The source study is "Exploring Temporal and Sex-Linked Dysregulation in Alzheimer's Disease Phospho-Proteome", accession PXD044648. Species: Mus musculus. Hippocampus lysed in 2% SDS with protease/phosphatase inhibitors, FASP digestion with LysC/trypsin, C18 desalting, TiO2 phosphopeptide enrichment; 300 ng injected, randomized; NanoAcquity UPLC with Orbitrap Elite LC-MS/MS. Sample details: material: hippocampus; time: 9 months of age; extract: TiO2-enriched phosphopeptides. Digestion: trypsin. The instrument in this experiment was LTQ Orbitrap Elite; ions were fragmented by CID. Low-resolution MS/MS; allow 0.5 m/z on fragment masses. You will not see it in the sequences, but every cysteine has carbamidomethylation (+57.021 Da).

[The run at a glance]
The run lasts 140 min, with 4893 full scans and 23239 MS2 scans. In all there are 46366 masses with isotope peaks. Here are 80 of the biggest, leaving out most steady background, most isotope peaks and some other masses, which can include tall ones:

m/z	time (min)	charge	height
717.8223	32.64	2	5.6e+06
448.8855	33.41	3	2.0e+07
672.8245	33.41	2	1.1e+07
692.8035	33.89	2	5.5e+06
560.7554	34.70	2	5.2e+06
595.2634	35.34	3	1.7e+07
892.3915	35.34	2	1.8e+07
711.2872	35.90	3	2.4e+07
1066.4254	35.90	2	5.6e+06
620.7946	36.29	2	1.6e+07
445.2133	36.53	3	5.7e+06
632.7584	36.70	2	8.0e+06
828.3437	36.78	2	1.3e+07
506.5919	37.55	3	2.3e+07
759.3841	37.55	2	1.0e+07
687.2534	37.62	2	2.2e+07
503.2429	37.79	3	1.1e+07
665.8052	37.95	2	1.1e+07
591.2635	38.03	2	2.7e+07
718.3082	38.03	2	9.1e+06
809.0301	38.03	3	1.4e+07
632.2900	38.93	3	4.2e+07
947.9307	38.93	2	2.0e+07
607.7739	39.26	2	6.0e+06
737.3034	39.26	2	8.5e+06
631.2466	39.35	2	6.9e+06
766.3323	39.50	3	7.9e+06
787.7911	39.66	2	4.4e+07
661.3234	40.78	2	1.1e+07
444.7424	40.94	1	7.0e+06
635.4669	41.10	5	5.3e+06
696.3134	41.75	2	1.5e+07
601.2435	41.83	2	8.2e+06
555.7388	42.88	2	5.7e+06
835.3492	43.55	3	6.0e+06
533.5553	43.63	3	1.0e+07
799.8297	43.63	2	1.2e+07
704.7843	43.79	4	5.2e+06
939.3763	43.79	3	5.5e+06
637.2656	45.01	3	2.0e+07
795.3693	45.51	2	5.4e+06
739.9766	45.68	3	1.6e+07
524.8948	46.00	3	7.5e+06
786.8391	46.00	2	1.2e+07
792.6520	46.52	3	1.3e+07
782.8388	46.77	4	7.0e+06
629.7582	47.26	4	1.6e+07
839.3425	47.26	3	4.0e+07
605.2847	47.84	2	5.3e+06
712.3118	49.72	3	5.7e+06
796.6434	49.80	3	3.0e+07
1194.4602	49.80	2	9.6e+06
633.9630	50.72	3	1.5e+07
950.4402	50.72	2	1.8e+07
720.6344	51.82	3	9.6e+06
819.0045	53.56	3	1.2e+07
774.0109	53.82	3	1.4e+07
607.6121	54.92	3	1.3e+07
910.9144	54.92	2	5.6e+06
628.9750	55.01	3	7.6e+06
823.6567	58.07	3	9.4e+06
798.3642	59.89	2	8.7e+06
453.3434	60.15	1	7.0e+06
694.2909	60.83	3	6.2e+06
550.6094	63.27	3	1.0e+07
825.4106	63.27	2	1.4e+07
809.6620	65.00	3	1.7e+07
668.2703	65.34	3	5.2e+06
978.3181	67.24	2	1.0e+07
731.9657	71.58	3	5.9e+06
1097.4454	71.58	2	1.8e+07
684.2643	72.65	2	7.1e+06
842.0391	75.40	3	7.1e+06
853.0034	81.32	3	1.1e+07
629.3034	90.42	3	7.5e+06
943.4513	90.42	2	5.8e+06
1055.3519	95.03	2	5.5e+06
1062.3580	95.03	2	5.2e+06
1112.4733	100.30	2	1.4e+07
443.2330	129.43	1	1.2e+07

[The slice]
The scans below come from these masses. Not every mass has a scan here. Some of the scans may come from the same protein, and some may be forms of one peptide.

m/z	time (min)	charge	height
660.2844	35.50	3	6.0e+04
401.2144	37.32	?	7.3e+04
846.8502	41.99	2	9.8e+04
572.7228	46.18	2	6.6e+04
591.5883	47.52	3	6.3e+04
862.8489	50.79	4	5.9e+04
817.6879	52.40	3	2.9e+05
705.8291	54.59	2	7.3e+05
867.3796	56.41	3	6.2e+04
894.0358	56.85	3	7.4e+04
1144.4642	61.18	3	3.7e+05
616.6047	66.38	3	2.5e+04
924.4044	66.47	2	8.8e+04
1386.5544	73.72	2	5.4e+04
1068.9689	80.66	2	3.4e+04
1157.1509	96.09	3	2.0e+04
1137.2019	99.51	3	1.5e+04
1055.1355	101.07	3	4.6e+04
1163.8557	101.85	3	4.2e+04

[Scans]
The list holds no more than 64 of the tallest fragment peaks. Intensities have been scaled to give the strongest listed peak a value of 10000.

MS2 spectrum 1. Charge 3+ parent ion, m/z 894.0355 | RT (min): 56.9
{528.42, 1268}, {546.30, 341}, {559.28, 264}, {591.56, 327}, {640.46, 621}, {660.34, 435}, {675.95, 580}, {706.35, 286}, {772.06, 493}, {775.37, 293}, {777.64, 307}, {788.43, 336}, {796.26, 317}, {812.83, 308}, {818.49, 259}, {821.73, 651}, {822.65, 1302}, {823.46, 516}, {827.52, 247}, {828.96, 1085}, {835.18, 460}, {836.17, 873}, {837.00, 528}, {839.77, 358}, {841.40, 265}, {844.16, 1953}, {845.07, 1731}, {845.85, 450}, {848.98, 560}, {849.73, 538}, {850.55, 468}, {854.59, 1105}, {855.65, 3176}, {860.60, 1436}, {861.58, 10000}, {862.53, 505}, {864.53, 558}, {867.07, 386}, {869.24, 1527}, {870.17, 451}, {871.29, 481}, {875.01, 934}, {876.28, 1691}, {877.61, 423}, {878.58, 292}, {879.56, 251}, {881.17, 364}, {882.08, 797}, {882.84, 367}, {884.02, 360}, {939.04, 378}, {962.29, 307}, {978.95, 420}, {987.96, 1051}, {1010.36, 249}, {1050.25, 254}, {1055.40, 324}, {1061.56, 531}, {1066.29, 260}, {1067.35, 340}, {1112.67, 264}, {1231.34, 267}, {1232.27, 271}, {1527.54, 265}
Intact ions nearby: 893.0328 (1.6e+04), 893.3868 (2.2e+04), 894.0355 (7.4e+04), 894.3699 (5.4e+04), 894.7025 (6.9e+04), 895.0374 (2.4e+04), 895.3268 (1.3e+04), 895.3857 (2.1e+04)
Annotation: {"546.30": "y5", "660.34": "y6 +N", "788.43": "y7 +Q", "1055.40": "y10 +PGL", "528.42": "y10++", "640.46": "y12++ +GS(+79.97)", "675.95": "y13++ +A", "987.96": "y19++", "1061.56": "y20++ +F", "559.28": "b5", "706.35": "b6 +F", "939.04": "y19-H3PO4++", "1527.54": "b15-H3PO4", "841.40": "b17-H3PO4++", "855.65": "y17++ or y18-H3PO4++", "861.58": "precursor-H3PO4+++"}
Plausible peptides:
- LQSTEFS(+79.97)PSGSEAGS(+79.97)PGLQNGEGQR | moderate
- LQSTEFSPS(+79.97)GSEAGS(+79.97)PGLQNGEGQR | very low
- LQSTEFSPSGS(+79.97)EAGS(+79.97)PGLQNGEGQR | very low
Positional isomers that this scan does not fully resolve.
Source protein: Dematin (Dmtn, Q9WV69)

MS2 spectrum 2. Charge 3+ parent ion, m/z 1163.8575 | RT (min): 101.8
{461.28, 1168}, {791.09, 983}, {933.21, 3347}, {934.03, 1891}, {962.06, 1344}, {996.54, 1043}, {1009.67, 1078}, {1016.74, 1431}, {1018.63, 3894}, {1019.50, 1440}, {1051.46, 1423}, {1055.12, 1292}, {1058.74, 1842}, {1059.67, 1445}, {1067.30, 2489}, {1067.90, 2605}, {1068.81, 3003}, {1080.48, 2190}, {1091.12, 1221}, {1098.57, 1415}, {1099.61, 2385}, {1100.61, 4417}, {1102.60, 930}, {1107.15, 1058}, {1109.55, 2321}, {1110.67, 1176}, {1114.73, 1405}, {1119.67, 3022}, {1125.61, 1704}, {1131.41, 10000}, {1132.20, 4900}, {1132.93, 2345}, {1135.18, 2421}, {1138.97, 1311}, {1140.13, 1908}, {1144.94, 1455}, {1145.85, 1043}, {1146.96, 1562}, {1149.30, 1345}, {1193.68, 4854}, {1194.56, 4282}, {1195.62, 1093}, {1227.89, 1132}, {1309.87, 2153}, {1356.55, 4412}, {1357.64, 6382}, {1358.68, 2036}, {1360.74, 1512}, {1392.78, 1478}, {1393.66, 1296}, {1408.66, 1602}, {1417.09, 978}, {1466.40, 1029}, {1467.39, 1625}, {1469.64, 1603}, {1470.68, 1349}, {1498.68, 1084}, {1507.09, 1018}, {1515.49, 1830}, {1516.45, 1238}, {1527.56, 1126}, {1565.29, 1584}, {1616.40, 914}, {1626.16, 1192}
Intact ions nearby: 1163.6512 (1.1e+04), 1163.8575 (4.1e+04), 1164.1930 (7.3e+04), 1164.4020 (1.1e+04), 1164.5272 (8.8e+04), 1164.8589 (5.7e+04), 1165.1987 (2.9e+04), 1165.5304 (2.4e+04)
Annotation: {"461.28": "y4", "1193.68": "y10", "1356.55": "y11 +Y", "1469.64": "y12 +I", "1016.74": "y17++", "1080.48": "y19++ +AG", "1144.94": "y20++ +E", "1392.78": "y25++", "1067.30": "b20++", "1149.30": "b21++ +Y", "1527.56": "b15-H3PO4", "962.06": "b19-H3PO4++", "1018.63": "b20-H3PO4++", "933.21": "y8 or y16++", "1417.09": "y26-H3PO4++ or b26-H3PO4++", "1466.40": "y26++ or b27-H3PO4++", "1515.49": "b27++ or b28-H3PO4++", "1131.41": "precursor-H3PO4+++", "1194.56": "y10 M+1", "1470.68": "y12 M+1"}
Plausible peptides:
- LQSTEFS(+79.97)PSGSEAGS(+79.97)PGLQIYPYEMLVVTNK | low
- LQSTEFSPS(+79.97)GSEAGS(+79.97)PGLQIYPYEMLVVTNK | very low
- LQS(+79.97)TEFSPSGSEAGS(+79.97)PGLQIYPYEMLVVTNK | very low
Positional isomers that this scan does not fully resolve.
Source protein: a variant or close relative of Dematin (Dmtn, Q9WV69), if the peptide is right

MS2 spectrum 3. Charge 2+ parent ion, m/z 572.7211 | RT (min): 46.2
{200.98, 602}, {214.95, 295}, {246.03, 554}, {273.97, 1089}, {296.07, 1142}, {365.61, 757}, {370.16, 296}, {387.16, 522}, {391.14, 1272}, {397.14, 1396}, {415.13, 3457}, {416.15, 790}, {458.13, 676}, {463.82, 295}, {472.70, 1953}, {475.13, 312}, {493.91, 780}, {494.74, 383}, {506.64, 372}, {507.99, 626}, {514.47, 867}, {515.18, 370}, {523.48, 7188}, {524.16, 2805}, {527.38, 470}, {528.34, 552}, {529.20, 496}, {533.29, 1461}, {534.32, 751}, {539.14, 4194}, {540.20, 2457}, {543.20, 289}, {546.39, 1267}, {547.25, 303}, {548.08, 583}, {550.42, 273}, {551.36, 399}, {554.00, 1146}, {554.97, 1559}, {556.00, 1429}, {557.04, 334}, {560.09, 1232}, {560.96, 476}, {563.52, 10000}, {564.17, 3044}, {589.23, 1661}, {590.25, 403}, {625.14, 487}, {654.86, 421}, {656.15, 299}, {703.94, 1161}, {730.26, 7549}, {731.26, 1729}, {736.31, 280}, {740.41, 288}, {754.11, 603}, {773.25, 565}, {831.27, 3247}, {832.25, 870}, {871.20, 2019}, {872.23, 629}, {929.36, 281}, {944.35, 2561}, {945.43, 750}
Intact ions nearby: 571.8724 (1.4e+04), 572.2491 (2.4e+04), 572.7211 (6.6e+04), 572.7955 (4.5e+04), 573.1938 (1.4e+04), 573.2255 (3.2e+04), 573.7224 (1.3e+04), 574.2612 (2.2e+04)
Annotation: {"391.14": "y3 +PM(+15.99)K", "589.23": "y5 +PT", "871.20": "y7 +S(+79.97)D", "273.97": "b2 +SW", "754.11": "b6", "475.13": "y4-NH3", "773.25": "y7-H3PO4", "458.13": "b4-H3PO4", "554.97": "b5-H3PO4", "656.15": "b6-H3PO4", "246.03": "a2", "523.48": "precursor-H3PO4++", "563.52": "precursor-H2O++", "590.25": "y5 M+1", "872.23": "y7 M+1"}
Plausible peptides:
- SWS(+79.97)DPTPM(+15.99)K | very high
Source protein: NMDA receptor synaptonuclear signaling and neuronal migration factor (Nsmf, Q99NF2)

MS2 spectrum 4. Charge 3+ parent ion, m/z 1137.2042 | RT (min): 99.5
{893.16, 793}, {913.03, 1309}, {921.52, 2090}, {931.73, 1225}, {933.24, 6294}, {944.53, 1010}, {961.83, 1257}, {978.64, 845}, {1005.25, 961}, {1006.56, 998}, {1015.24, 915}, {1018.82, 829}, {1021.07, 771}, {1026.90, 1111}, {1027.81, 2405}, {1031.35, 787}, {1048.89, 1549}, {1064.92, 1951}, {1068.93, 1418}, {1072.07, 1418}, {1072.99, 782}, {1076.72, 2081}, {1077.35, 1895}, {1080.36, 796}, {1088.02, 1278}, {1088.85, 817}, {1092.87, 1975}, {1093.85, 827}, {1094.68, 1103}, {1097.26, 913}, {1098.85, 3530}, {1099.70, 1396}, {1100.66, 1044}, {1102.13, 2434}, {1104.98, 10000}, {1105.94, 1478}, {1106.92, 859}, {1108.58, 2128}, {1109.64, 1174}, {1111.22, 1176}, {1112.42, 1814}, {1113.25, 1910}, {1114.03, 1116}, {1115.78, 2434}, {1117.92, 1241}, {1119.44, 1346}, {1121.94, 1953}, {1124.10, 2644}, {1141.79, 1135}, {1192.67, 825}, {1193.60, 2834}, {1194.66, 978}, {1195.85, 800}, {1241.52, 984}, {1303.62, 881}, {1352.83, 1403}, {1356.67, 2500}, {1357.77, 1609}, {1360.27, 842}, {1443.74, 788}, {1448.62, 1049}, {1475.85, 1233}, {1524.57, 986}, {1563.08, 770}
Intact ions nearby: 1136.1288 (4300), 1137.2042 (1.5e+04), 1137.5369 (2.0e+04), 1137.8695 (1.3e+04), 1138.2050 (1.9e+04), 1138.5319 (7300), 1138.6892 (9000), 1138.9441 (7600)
Annotation: {"1193.60": "y10", "1356.67": "y11 +Y", "933.24": "y16++", "1005.25": "y18++ +GS", "1352.83": "y25++", "978.64": "b20-H3PO4++", "1108.58": "b22-H3PO4++", "1194.66": "y10 M+1", "1357.77": "y11 M+1"}
Plausible peptides:
- LQSTEFS(+79.97)PSGSEAGSPGLQIYPYEMLVVTNK | low
- LQSTEFSPSGSEAGS(+79.97)PGLQIYPYEMLVVTNK | very low
- LQSTEFSPS(+79.97)GSEAGSPGLQIYPYEMLVVTNK | very low
- LQS(+79.97)TEFSPSGSEAGSPGLQIYPYEMLVVTNK | very low
Positional isomers that this scan does not fully resolve.
Source protein: a variant or close relative of Dematin (Dmtn, Q9WV69)

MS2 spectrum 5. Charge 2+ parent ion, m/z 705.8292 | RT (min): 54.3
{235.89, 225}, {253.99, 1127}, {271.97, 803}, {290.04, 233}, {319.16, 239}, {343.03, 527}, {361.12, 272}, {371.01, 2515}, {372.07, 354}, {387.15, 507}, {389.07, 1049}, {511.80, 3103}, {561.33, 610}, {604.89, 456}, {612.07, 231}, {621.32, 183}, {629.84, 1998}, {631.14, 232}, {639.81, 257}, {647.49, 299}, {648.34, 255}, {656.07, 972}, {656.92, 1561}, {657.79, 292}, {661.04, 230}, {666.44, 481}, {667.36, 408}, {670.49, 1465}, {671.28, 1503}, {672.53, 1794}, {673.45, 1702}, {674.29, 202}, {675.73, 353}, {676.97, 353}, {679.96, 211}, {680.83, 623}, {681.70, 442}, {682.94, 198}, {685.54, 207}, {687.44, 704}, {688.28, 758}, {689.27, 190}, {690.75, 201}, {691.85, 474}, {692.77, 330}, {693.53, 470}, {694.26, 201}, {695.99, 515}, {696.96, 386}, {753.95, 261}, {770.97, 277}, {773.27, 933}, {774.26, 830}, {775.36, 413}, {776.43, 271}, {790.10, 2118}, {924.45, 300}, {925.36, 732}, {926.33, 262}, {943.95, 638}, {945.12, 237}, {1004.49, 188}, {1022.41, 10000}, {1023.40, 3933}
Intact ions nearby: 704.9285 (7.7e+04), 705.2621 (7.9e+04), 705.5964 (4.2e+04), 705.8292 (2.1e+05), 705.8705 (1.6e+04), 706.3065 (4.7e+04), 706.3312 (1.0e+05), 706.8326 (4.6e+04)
Annotation: {"925.36": "y9", "1022.41": "y10 +P", "511.80": "y10++", "290.04": "b3 +DSS", "389.07": "b4 +V", "924.45": "y10-H3PO4", "1004.49": "y10-H2O", "271.97": "b3-H2O", "371.01": "b4-H2O", "612.07": "b7-H3PO4", "361.12": "a4", "656.92": "precursor-H3PO4++", "372.07": "b4-H2O M+1", "926.33": "y9 M+1", "1023.40": "y10 M+1"}
Plausible peptides:
- DSSVPGS(+79.97)PSSIVAK | low
- DSSVPGSPSS(+79.97)IVAK | very low
- DSSVPGSPS(+79.97)SIVAK | very low
Positional isomers that this scan does not fully resolve.
Source protein: Dematin (Dmtn, Q9WV69)

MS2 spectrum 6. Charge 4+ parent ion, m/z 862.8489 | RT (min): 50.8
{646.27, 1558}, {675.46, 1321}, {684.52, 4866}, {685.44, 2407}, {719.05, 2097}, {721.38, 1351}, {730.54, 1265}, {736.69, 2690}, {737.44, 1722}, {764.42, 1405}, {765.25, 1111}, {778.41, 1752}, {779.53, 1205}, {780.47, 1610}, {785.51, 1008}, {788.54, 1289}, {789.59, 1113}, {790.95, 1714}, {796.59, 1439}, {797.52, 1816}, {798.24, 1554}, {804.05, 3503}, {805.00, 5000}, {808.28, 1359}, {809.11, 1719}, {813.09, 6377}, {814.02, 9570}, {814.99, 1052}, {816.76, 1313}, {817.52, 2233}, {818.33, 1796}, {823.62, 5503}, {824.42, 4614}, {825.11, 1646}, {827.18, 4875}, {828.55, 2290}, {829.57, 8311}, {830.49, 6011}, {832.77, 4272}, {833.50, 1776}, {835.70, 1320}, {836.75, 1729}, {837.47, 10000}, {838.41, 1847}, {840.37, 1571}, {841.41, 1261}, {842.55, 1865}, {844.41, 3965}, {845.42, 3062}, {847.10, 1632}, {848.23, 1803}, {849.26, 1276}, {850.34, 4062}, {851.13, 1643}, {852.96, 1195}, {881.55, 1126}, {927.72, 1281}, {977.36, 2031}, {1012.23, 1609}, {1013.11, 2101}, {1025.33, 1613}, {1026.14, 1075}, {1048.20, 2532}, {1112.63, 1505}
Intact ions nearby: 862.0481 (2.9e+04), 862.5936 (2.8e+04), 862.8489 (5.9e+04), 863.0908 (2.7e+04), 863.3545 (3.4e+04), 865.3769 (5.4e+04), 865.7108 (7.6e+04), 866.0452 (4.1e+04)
Annotation: {"977.36": "y9", "881.55": "y15++", "1048.20": "y18++ +ADM(+15.99)", "1112.63": "y19++ +E"}
Plausible peptides:
- VPTEEEDGS(+79.97)SLEADM(+15.99)ECPNQRPTESSDVDK isolated at M+1 | very low
- VPTEEEDGSS(+79.97)LEADM(+15.99)ECPNQRPTESSDVDK isolated at M+1 | very low
- VPT(+79.97)EEEDGSSLEADM(+15.99)ECPNQRPTESSDVDK isolated at M+1 | very low
Positional isomers that this scan does not fully resolve.
Source protein: Heat shock protein 105 kDa (Hsph1, Q61699), if the peptide is right

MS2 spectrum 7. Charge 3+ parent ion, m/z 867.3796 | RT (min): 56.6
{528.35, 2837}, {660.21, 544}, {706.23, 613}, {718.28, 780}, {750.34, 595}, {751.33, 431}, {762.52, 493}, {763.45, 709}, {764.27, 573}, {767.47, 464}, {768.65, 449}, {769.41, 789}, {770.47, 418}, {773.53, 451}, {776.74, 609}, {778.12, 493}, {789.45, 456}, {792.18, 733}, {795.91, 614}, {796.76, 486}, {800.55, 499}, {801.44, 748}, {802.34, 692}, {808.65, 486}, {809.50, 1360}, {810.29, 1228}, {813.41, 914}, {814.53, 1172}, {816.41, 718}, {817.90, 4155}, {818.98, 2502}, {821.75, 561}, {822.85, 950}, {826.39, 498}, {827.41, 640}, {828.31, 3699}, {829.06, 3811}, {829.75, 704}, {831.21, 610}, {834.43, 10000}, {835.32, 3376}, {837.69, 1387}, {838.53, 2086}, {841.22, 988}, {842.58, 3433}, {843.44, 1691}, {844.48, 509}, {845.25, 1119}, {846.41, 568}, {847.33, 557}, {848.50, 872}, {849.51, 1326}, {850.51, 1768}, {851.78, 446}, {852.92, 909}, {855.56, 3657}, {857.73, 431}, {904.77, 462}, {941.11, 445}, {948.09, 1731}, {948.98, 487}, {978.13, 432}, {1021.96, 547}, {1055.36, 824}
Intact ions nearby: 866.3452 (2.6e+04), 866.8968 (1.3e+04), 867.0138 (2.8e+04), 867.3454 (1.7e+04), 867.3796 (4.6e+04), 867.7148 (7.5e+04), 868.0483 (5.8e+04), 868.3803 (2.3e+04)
Annotation: {"660.21": "y6", "1055.36": "y10", "948.09": "y19++", "706.23": "b6", "850.51": "b17++", "845.25": "a7", "528.35": "y10++ or y5-H2O", "834.43": "precursor-H3PO4+++"}
Plausible peptides:
- LQSTEFS(+79.97)PSGSEAGSPGLQNGEGQR | very low
- LQSTEFSPSGSEAGS(+79.97)PGLQNGEGQR | very low
- LQSTEFSPSGS(+79.97)EAGSPGLQNGEGQR | very low
- LQSTEFSPS(+79.97)GSEAGSPGLQNGEGQR | very low
Positional isomers that this scan does not fully resolve.
Source protein: Dematin (Dmtn, Q9WV69), if the peptide is right

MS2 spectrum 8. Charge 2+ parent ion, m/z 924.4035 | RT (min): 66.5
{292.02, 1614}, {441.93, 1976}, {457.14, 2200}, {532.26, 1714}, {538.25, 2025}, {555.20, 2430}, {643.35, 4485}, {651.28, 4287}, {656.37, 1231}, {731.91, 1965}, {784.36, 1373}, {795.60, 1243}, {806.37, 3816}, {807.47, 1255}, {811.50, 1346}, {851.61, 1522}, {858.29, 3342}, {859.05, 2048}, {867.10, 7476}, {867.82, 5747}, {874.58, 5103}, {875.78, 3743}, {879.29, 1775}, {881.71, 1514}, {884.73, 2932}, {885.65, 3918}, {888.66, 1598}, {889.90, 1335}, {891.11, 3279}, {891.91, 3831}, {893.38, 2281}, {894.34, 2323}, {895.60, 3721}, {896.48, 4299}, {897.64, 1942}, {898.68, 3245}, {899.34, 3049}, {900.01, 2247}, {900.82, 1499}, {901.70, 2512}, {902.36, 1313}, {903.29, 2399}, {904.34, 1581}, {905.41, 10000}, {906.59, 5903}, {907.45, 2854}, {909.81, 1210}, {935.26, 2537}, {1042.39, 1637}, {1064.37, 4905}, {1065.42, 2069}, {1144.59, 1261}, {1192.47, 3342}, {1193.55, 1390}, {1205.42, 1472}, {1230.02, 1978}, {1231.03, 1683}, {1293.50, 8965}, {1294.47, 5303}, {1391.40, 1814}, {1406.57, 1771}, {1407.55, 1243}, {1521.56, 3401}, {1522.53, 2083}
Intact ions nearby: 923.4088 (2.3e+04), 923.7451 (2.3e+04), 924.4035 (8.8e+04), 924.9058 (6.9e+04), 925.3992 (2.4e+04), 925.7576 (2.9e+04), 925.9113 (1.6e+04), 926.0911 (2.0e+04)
Annotation: {"457.14": "y3 +FYK", "643.35": "y5 +GE", "806.37": "y6 +Y", "935.26": "y7 +E", "1064.37": "y8 +E", "1192.47": "y9 +Q", "1293.50": "y10 +T", "1406.57": "y11 +I", "1521.56": "y12 +D", "867.82": "y14++ +PD", "555.20": "b5", "656.37": "b6 +T", "784.36": "b7 +Q", "1042.39": "b9 +EE", "1205.42": "b10 +Y", "1391.40": "b12 +GE", "292.02": "y2-H2O", "538.25": "b5-NH3", "807.47": "y6 M+1", "1065.42": "y8 M+1", "1193.55": "y9 M+1", "1294.47": "y10 M+1", "1407.55": "y11 M+1", "1522.53": "y12 M+1"}
Plausible peptides:
- NPDDITQEEYGEFYK | very high
Source protein: Heat shock protein HSP 90-beta (Hsp90ab1, P11499)

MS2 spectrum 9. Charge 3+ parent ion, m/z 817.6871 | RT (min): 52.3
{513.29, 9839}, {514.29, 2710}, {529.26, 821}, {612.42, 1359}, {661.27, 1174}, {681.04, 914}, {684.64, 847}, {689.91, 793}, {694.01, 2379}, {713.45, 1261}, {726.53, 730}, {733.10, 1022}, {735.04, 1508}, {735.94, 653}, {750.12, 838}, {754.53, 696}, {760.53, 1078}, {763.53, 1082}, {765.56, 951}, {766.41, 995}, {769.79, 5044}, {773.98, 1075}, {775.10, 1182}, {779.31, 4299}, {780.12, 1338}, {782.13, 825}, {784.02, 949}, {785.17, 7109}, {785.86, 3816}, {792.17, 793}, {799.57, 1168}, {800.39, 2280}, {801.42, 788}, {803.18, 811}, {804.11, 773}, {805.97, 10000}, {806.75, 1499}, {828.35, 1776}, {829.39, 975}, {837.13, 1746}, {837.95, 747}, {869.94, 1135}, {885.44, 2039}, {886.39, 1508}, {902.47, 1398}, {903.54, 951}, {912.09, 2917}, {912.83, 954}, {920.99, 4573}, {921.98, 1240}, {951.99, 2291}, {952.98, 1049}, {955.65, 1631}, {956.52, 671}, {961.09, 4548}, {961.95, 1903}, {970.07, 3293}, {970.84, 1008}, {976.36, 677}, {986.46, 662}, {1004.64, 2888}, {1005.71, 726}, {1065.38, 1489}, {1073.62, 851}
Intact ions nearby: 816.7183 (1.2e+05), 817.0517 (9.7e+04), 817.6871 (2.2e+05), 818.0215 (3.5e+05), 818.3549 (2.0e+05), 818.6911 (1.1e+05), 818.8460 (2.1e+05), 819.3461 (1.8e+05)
Annotation: {"513.29": "y4", "612.42": "y5 +V", "713.45": "y6 +T", "828.35": "y7 +D", "885.44": "y8 +G", "986.46": "y9 +T", "1073.62": "y10 +S", "694.01": "y13++ +PSE", "773.98": "y14++ +C", "912.83": "y16++ +T(+79.97)P", "1065.38": "b9", "689.91": "b12++ +PSE", "784.02": "b14++ +ST", "869.94": "b16++ +GD", "970.07": "b18++ +TV", "735.04": "b14-H3PO4++", "763.53": "b15-H3PO4++", "961.09": "b18-H2O++", "785.17": "precursor-H3PO4+++", "514.29": "y4 M+1", "829.39": "y7 M+1"}
Plausible peptides:
- SVSESHT(+79.97)PCPSESTGDTVPLQR | low
- S(+79.97)VSESHTPCPSESTGDTVPLQR | very low
- SVS(+79.97)ESHTPCPSESTGDTVPLQR | very low
- SVSES(+79.97)HTPCPSESTGDTVPLQR | very low
Positional isomers that this scan does not fully resolve.
Source protein: TBC1 domain family member 22A (Tbc1d22a, Q8R5A6)

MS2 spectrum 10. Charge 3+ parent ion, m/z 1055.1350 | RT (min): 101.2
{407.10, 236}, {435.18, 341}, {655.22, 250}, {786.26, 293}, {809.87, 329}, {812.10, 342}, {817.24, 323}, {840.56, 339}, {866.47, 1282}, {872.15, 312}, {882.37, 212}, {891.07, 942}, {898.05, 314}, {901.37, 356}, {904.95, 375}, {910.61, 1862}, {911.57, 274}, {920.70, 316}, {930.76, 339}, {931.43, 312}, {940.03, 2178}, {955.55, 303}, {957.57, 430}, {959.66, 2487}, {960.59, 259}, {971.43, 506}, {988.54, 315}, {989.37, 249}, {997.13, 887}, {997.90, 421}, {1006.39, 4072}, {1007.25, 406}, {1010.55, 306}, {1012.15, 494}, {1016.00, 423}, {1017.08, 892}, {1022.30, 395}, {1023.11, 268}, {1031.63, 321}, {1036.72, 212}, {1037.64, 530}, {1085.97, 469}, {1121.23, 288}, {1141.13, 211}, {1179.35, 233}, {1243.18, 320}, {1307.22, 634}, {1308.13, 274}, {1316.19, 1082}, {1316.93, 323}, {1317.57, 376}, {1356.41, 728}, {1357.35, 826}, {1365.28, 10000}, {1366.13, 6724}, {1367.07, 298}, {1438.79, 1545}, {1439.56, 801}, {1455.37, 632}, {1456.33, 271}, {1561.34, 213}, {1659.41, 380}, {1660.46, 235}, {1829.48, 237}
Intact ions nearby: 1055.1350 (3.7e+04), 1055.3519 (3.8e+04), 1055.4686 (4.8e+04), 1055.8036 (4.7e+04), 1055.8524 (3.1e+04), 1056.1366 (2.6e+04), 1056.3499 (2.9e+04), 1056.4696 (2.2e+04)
Annotation: {"971.43": "y9", "840.56": "y16++", "898.05": "y17++ +D", "955.55": "y18++ +D", "1012.15": "y19++ +L", "1121.23": "y21++ +AF", "1243.18": "y23++ +ED", "1365.28": "y25++ +PF", "910.61": "y25+++", "1438.79": "y26++ +F", "959.66": "y26+++", "997.13": "y27+++ +L", "435.18": "b4", "866.47": "y8-H2O", "1036.72": "y20-H3PO4++", "1316.19": "y25-H3PO4++"}
Plausible peptides:
- SSLFPFEDAFLDDSHGDQALSSGLSS(+79.97)PTR | low
- SSLFPFEDAFLDDSHGDQALSSGLS(+79.97)SPTR | very low
- SSLFPFEDAFLDDSHGDQALSS(+79.97)GLSSPTR | very low
- SSLFPFEDAFLDDSHGDQALSSGLSSPT(+79.97)R | very low
Positional isomers that this scan does not fully resolve.
Source protein: Cytoplasmic polyadenylation element-binding protein 3 (Cpeb3, Q7TN99), if the peptide is right

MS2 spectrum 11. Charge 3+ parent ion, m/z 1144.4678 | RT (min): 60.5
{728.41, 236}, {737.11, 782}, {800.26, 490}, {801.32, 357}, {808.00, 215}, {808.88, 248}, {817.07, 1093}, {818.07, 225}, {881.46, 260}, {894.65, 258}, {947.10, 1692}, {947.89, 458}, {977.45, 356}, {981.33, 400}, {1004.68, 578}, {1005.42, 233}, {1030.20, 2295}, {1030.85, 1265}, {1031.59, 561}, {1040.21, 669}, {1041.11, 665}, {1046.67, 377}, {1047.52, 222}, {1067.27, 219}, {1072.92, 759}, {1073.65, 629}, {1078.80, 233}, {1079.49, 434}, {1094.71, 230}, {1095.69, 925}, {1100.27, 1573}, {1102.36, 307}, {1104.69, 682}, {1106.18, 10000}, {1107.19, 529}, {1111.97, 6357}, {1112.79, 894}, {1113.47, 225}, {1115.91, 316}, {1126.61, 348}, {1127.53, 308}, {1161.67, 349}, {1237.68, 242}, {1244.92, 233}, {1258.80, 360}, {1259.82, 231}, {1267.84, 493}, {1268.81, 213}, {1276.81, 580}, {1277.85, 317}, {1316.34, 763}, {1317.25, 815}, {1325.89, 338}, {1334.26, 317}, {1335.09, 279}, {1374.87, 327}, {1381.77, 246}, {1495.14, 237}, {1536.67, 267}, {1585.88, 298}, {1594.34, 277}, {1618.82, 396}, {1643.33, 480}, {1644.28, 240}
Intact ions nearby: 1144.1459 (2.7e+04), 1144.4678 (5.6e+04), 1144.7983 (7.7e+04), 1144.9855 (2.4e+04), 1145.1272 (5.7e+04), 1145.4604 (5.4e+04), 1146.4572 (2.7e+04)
Annotation: {"977.45": "y9", "817.07": "y14++", "881.46": "y15++ +E", "947.10": "y16++ +M", "1104.69": "y19++ +EAD", "800.26": "b7", "1643.33": "b29++", "1030.85": "y18-H2O++", "1095.69": "y19-H2O++", "1126.61": "b11-H3PO4", "1594.34": "b29-H3PO4++", "1111.97": "precursor-H3PO4+++", "1127.53": "b11-H3PO4 M+1"}
Plausible peptides:
- VPTEEEDGS(+79.97)SLEADMECPNQRPTESSDVDK | low
- VPTEEEDGSS(+79.97)LEADMECPNQRPTESSDVDK | very low
- VPT(+79.97)EEEDGSSLEADMECPNQRPTESSDVDK | very low
Positional isomers that this scan does not fully resolve.
Source protein: Heat shock protein 105 kDa (Hsph1, Q61699)

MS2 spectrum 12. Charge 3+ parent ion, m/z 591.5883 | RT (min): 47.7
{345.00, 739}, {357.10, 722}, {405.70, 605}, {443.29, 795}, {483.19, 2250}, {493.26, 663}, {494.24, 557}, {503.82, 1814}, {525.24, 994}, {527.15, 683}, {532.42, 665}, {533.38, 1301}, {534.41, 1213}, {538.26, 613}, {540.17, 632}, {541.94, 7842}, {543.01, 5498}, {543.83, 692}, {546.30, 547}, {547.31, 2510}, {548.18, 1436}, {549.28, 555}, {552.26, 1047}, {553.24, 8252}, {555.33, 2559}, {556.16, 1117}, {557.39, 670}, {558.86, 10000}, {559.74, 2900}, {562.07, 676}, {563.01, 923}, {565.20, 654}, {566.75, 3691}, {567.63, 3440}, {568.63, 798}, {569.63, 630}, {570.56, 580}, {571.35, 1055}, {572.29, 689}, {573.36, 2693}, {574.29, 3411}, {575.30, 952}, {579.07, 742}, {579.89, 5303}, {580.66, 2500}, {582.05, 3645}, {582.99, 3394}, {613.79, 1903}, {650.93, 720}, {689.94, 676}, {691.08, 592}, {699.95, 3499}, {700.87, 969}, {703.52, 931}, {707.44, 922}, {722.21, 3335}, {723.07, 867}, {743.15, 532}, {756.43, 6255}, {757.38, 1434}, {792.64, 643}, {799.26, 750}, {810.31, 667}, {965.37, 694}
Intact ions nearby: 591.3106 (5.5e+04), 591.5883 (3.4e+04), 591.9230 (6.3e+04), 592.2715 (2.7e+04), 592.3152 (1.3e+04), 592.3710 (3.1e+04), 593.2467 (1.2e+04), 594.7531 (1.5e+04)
Annotation: {"574.29": "y5", "613.79": "y10++", "699.95": "y12++ +GD", "756.43": "y13++ +L", "547.31": "b5", "650.93": "y12-H3PO4++", "707.44": "y13-H3PO4++", "357.10": "b3-H2O", "703.52": "y6 or b6", "558.86": "precursor-H3PO4+++", "575.30": "y5 M+1"}
Plausible peptides:
- CTLGDRSS(+79.97)LENDTPK | moderate
- CTLGDRS(+79.97)SLENDTPK | very low
Positional isomers that this scan does not fully resolve.
Source protein: Raftlin (Rftn1, Q6A0D4)

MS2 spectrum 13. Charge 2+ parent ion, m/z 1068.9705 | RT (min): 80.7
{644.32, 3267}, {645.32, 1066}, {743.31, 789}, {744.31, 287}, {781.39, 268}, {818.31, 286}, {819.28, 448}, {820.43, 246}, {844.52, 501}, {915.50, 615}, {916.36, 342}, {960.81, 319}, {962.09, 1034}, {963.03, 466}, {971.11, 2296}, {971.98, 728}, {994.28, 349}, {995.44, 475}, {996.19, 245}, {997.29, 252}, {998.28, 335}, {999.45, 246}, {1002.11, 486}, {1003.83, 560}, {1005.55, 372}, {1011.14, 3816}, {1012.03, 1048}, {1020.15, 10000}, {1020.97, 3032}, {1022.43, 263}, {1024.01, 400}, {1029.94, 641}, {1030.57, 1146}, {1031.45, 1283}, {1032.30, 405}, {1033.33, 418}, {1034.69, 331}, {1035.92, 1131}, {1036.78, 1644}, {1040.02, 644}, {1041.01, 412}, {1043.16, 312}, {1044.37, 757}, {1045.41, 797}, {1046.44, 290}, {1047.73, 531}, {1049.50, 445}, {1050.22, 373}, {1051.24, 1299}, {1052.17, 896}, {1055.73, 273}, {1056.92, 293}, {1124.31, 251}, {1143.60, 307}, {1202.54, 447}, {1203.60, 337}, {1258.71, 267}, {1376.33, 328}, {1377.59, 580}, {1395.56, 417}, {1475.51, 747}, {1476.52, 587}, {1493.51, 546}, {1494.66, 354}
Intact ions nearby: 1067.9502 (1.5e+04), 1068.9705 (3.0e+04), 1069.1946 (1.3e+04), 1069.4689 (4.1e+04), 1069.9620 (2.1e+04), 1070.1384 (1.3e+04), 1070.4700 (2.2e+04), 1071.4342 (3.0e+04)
Annotation: {"644.32": "y5", "743.31": "y6 +V", "844.52": "y7 +T", "915.50": "y8 +A", "1044.37": "y9 +E", "1143.60": "y10 +V", "1258.71": "y11 +D", "994.28": "b8", "1493.51": "b13", "781.39": "b7-H3PO4", "995.44": "b9-H3PO4", "1124.31": "b10-H3PO4", "1395.56": "b13-H3PO4", "1475.51": "b13-H2O", "1020.15": "precursor-H3PO4++", "645.32": "y5 M+1", "744.31": "y6 M+1", "916.36": "y8 M+1", "1494.66": "b13 M+1"}
Plausible peptides:
- KS(+79.97)S(+79.97)TVSEDVEATVPMLQR | very low
- KS(+79.97)STVS(+79.97)EDVEATVPMLQR | very low
- KSS(+79.97)TVS(+79.97)EDVEATVPMLQR | very low
- KS(+79.97)ST(+79.97)VSEDVEATVPMLQR | very low
Positional isomers that this scan does not fully resolve.
Source protein: Volume-regulated anion channel subunit LRRC8A (Lrrc8a, Q80WG5), if the peptide is right

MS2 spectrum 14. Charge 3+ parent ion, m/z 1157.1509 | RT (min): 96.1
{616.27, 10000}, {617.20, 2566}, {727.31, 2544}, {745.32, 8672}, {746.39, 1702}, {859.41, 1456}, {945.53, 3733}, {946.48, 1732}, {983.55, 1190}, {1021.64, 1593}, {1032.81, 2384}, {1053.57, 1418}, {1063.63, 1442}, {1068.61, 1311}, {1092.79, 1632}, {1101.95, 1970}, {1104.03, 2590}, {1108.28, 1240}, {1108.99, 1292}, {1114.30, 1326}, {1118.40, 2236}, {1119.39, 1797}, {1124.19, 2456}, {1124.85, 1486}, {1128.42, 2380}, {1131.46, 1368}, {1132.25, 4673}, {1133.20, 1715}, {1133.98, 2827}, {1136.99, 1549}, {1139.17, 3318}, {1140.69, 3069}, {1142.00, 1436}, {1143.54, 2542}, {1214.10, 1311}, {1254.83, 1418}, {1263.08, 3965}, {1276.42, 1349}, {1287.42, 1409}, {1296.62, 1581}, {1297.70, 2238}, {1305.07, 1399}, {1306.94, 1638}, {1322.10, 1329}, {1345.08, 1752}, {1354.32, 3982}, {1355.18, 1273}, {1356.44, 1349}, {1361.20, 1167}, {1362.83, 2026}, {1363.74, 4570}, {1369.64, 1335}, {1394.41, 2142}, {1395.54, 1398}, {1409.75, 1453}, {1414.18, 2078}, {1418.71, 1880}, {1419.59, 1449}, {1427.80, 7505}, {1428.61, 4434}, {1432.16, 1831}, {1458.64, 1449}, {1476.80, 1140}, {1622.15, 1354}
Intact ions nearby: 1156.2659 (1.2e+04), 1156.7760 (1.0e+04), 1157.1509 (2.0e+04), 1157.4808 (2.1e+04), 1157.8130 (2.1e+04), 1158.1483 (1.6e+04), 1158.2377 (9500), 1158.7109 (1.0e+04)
Annotation: {"616.27": "y5", "745.32": "y6 +E", "945.53": "y8 +SL", "1356.44": "y23++", "1414.18": "y24++ +D", "859.41": "b8", "1032.81": "b18++", "1427.80": "b25++", "727.31": "y6-H2O", "1128.42": "y10-NH3", "1214.10": "b22-H3PO4++", "1354.32": "b24-H2O++", "1418.71": "b25-H2O++", "1124.85": "precursor-H3PO4+++", "617.20": "y5 M+1", "746.39": "y6 M+1"}
Plausible peptides:
- DTVNNVDTSS(+79.97)SDFTMLQEMEEASLEPENEK | very low
- DTVNNVDTSSS(+79.97)DFTMLQEMEEASLEPENEK | very low
- DTVNNVDTSSSDFT(+79.97)MLQEMEEASLEPENEK | very low
- DTVNNVDTS(+79.97)SSDFTMLQEMEEASLEPENEK | very low
Positional isomers that this scan does not fully resolve.
Source protein: Scaffold attachment factor B1 (Safb, D3YXK2), if the peptide is right

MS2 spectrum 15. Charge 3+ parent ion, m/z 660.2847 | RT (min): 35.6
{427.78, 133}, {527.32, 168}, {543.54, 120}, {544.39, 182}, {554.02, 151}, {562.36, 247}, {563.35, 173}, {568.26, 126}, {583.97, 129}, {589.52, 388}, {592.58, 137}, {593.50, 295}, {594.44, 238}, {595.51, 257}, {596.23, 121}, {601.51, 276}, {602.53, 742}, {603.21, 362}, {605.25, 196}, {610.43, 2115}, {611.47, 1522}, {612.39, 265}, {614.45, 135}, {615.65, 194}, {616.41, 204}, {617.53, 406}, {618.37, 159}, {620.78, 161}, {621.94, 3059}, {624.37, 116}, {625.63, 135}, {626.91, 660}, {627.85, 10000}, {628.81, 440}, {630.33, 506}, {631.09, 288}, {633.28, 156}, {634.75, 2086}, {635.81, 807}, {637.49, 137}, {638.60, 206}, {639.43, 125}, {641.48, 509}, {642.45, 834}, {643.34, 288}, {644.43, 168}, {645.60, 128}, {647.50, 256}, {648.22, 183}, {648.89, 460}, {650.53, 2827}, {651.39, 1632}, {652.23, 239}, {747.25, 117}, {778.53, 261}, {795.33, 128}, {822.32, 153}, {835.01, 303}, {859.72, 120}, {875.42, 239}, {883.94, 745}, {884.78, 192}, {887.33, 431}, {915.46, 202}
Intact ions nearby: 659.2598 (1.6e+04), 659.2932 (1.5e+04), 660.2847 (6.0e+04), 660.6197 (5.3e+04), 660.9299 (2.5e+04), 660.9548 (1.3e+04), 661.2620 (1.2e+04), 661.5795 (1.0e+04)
Annotation: none made
Plausible peptides: unassigned

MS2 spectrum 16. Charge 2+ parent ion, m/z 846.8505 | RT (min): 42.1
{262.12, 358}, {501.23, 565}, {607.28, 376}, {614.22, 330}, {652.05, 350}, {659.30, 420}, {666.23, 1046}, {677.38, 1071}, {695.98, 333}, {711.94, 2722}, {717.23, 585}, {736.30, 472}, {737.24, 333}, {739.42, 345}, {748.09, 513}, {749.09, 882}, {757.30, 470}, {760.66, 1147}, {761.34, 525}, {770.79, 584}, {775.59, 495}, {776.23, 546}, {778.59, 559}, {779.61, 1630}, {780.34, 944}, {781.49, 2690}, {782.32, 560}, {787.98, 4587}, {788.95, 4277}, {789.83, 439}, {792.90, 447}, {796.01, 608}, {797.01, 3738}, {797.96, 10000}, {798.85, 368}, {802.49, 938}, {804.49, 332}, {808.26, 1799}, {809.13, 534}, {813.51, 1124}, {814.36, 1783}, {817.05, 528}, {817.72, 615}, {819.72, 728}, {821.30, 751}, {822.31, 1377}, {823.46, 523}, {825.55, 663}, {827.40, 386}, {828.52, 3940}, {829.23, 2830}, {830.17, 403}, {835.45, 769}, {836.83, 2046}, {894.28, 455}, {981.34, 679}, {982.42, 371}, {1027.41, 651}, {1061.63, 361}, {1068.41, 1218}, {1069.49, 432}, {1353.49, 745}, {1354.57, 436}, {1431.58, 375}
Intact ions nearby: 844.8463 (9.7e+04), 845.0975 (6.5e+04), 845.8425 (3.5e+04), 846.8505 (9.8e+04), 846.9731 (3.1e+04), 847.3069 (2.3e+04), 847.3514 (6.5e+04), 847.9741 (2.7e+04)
Annotation: {"262.12": "y2 +SR", "666.23": "y6", "781.49": "y7 +D", "981.34": "y9 +SI", "1068.41": "y10 +S", "1353.49": "y13 +PST", "677.38": "y13++", "760.66": "y14++ +S(+79.97)", "1027.41": "b10", "1431.58": "b14", "607.28": "b6-H2O", "614.22": "b7-H3PO4", "814.36": "b9-H3PO4", "711.94": "y14-H3PO4++ or b7", "797.96": "precursor-H3PO4++", "782.32": "y7 M+1", "982.42": "y9 M+1", "1069.49": "y10 M+1", "1354.57": "y13 M+1"}
Plausible peptides:
- TAS(+79.97)PSTSSIDSTTDSR | high
- T(+79.97)ASPSTSSIDSTTDSR | very low
- TASPS(+79.97)TSSIDSTTDSR | very low
Positional isomers that this scan does not fully resolve.
Source protein: Arf-GAP with coiled-coil, ANK repeat and PH domain-containing protein (Acap3, Q6NXL5)

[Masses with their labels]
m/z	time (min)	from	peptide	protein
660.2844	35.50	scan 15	no label	-
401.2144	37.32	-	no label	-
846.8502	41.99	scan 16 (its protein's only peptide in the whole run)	TAS(+79.97)PSTSSIDSTTDSR (site uncertain)	Acap3 (rests on one peptide)
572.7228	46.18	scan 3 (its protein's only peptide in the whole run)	SWS(+79.97)DPTPM(+15.99)K	Nsmf (rests on one peptide)
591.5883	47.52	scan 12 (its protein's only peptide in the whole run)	CTLGDRSS(+79.97)LENDTPK (site uncertain)	Rftn1 (rests on one peptide)
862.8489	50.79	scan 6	VPTEEEDGS(+79.97)SLEADM(+15.99)ECPNQRPTESSDVDK isolated at M+1 (only a guess)	Hsph1, if the peptide is right
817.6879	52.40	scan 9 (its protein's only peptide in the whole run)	SVSESHT(+79.97)PCPSESTGDTVPLQR (site uncertain)	Tbc1d22a (rests on one peptide)
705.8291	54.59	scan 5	DSSVPGS(+79.97)PSSIVAK (site uncertain)	Dmtn
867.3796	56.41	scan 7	LQSTEFS(+79.97)PSGSEAGSPGLQNGEGQR (only a guess)	Dmtn, if the peptide is right
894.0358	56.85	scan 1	LQSTEFS(+79.97)PSGSEAGS(+79.97)PGLQNGEGQR (site uncertain)	Dmtn
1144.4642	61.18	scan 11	VPTEEEDGS(+79.97)SLEADMECPNQRPTESSDVDK (site uncertain)	Hsph1
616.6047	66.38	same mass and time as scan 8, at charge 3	NPDDITQEEYGEFYK	Hsp90ab1
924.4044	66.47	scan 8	NPDDITQEEYGEFYK	Hsp90ab1
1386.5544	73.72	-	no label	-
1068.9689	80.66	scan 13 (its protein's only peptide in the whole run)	KS(+79.97)S(+79.97)TVSEDVEATVPMLQR (only a guess)	Lrrc8a, if the peptide is right (rests on one peptide)
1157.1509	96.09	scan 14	DTVNNVDTSS(+79.97)SDFTMLQEMEEASLEPENEK (only a guess)	Safb, if the peptide is right
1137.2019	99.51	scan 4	LQSTEFS(+79.97)PSGSEAGSPGLQIYPYEMLVVTNK (site uncertain)	a variant or close relative of Dmtn
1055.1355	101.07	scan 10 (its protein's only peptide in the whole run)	SSLFPFEDAFLDDSHGDQALSSGLSS(+79.97)PTR (uncertain)	Cpeb3, if the peptide is right (rests on one peptide)
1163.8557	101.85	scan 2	LQSTEFS(+79.97)PSGSEAGS(+79.97)PGLQIYPYEMLVVTNK (uncertain)	a variant or close relative of Dmtn, if the peptide is right

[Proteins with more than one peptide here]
- Scans 1, 4 and 5: 3 peptides of Dematin (Dmtn, Q9WV69) or of its close relatives. Scans 2 and 7 may belong here too.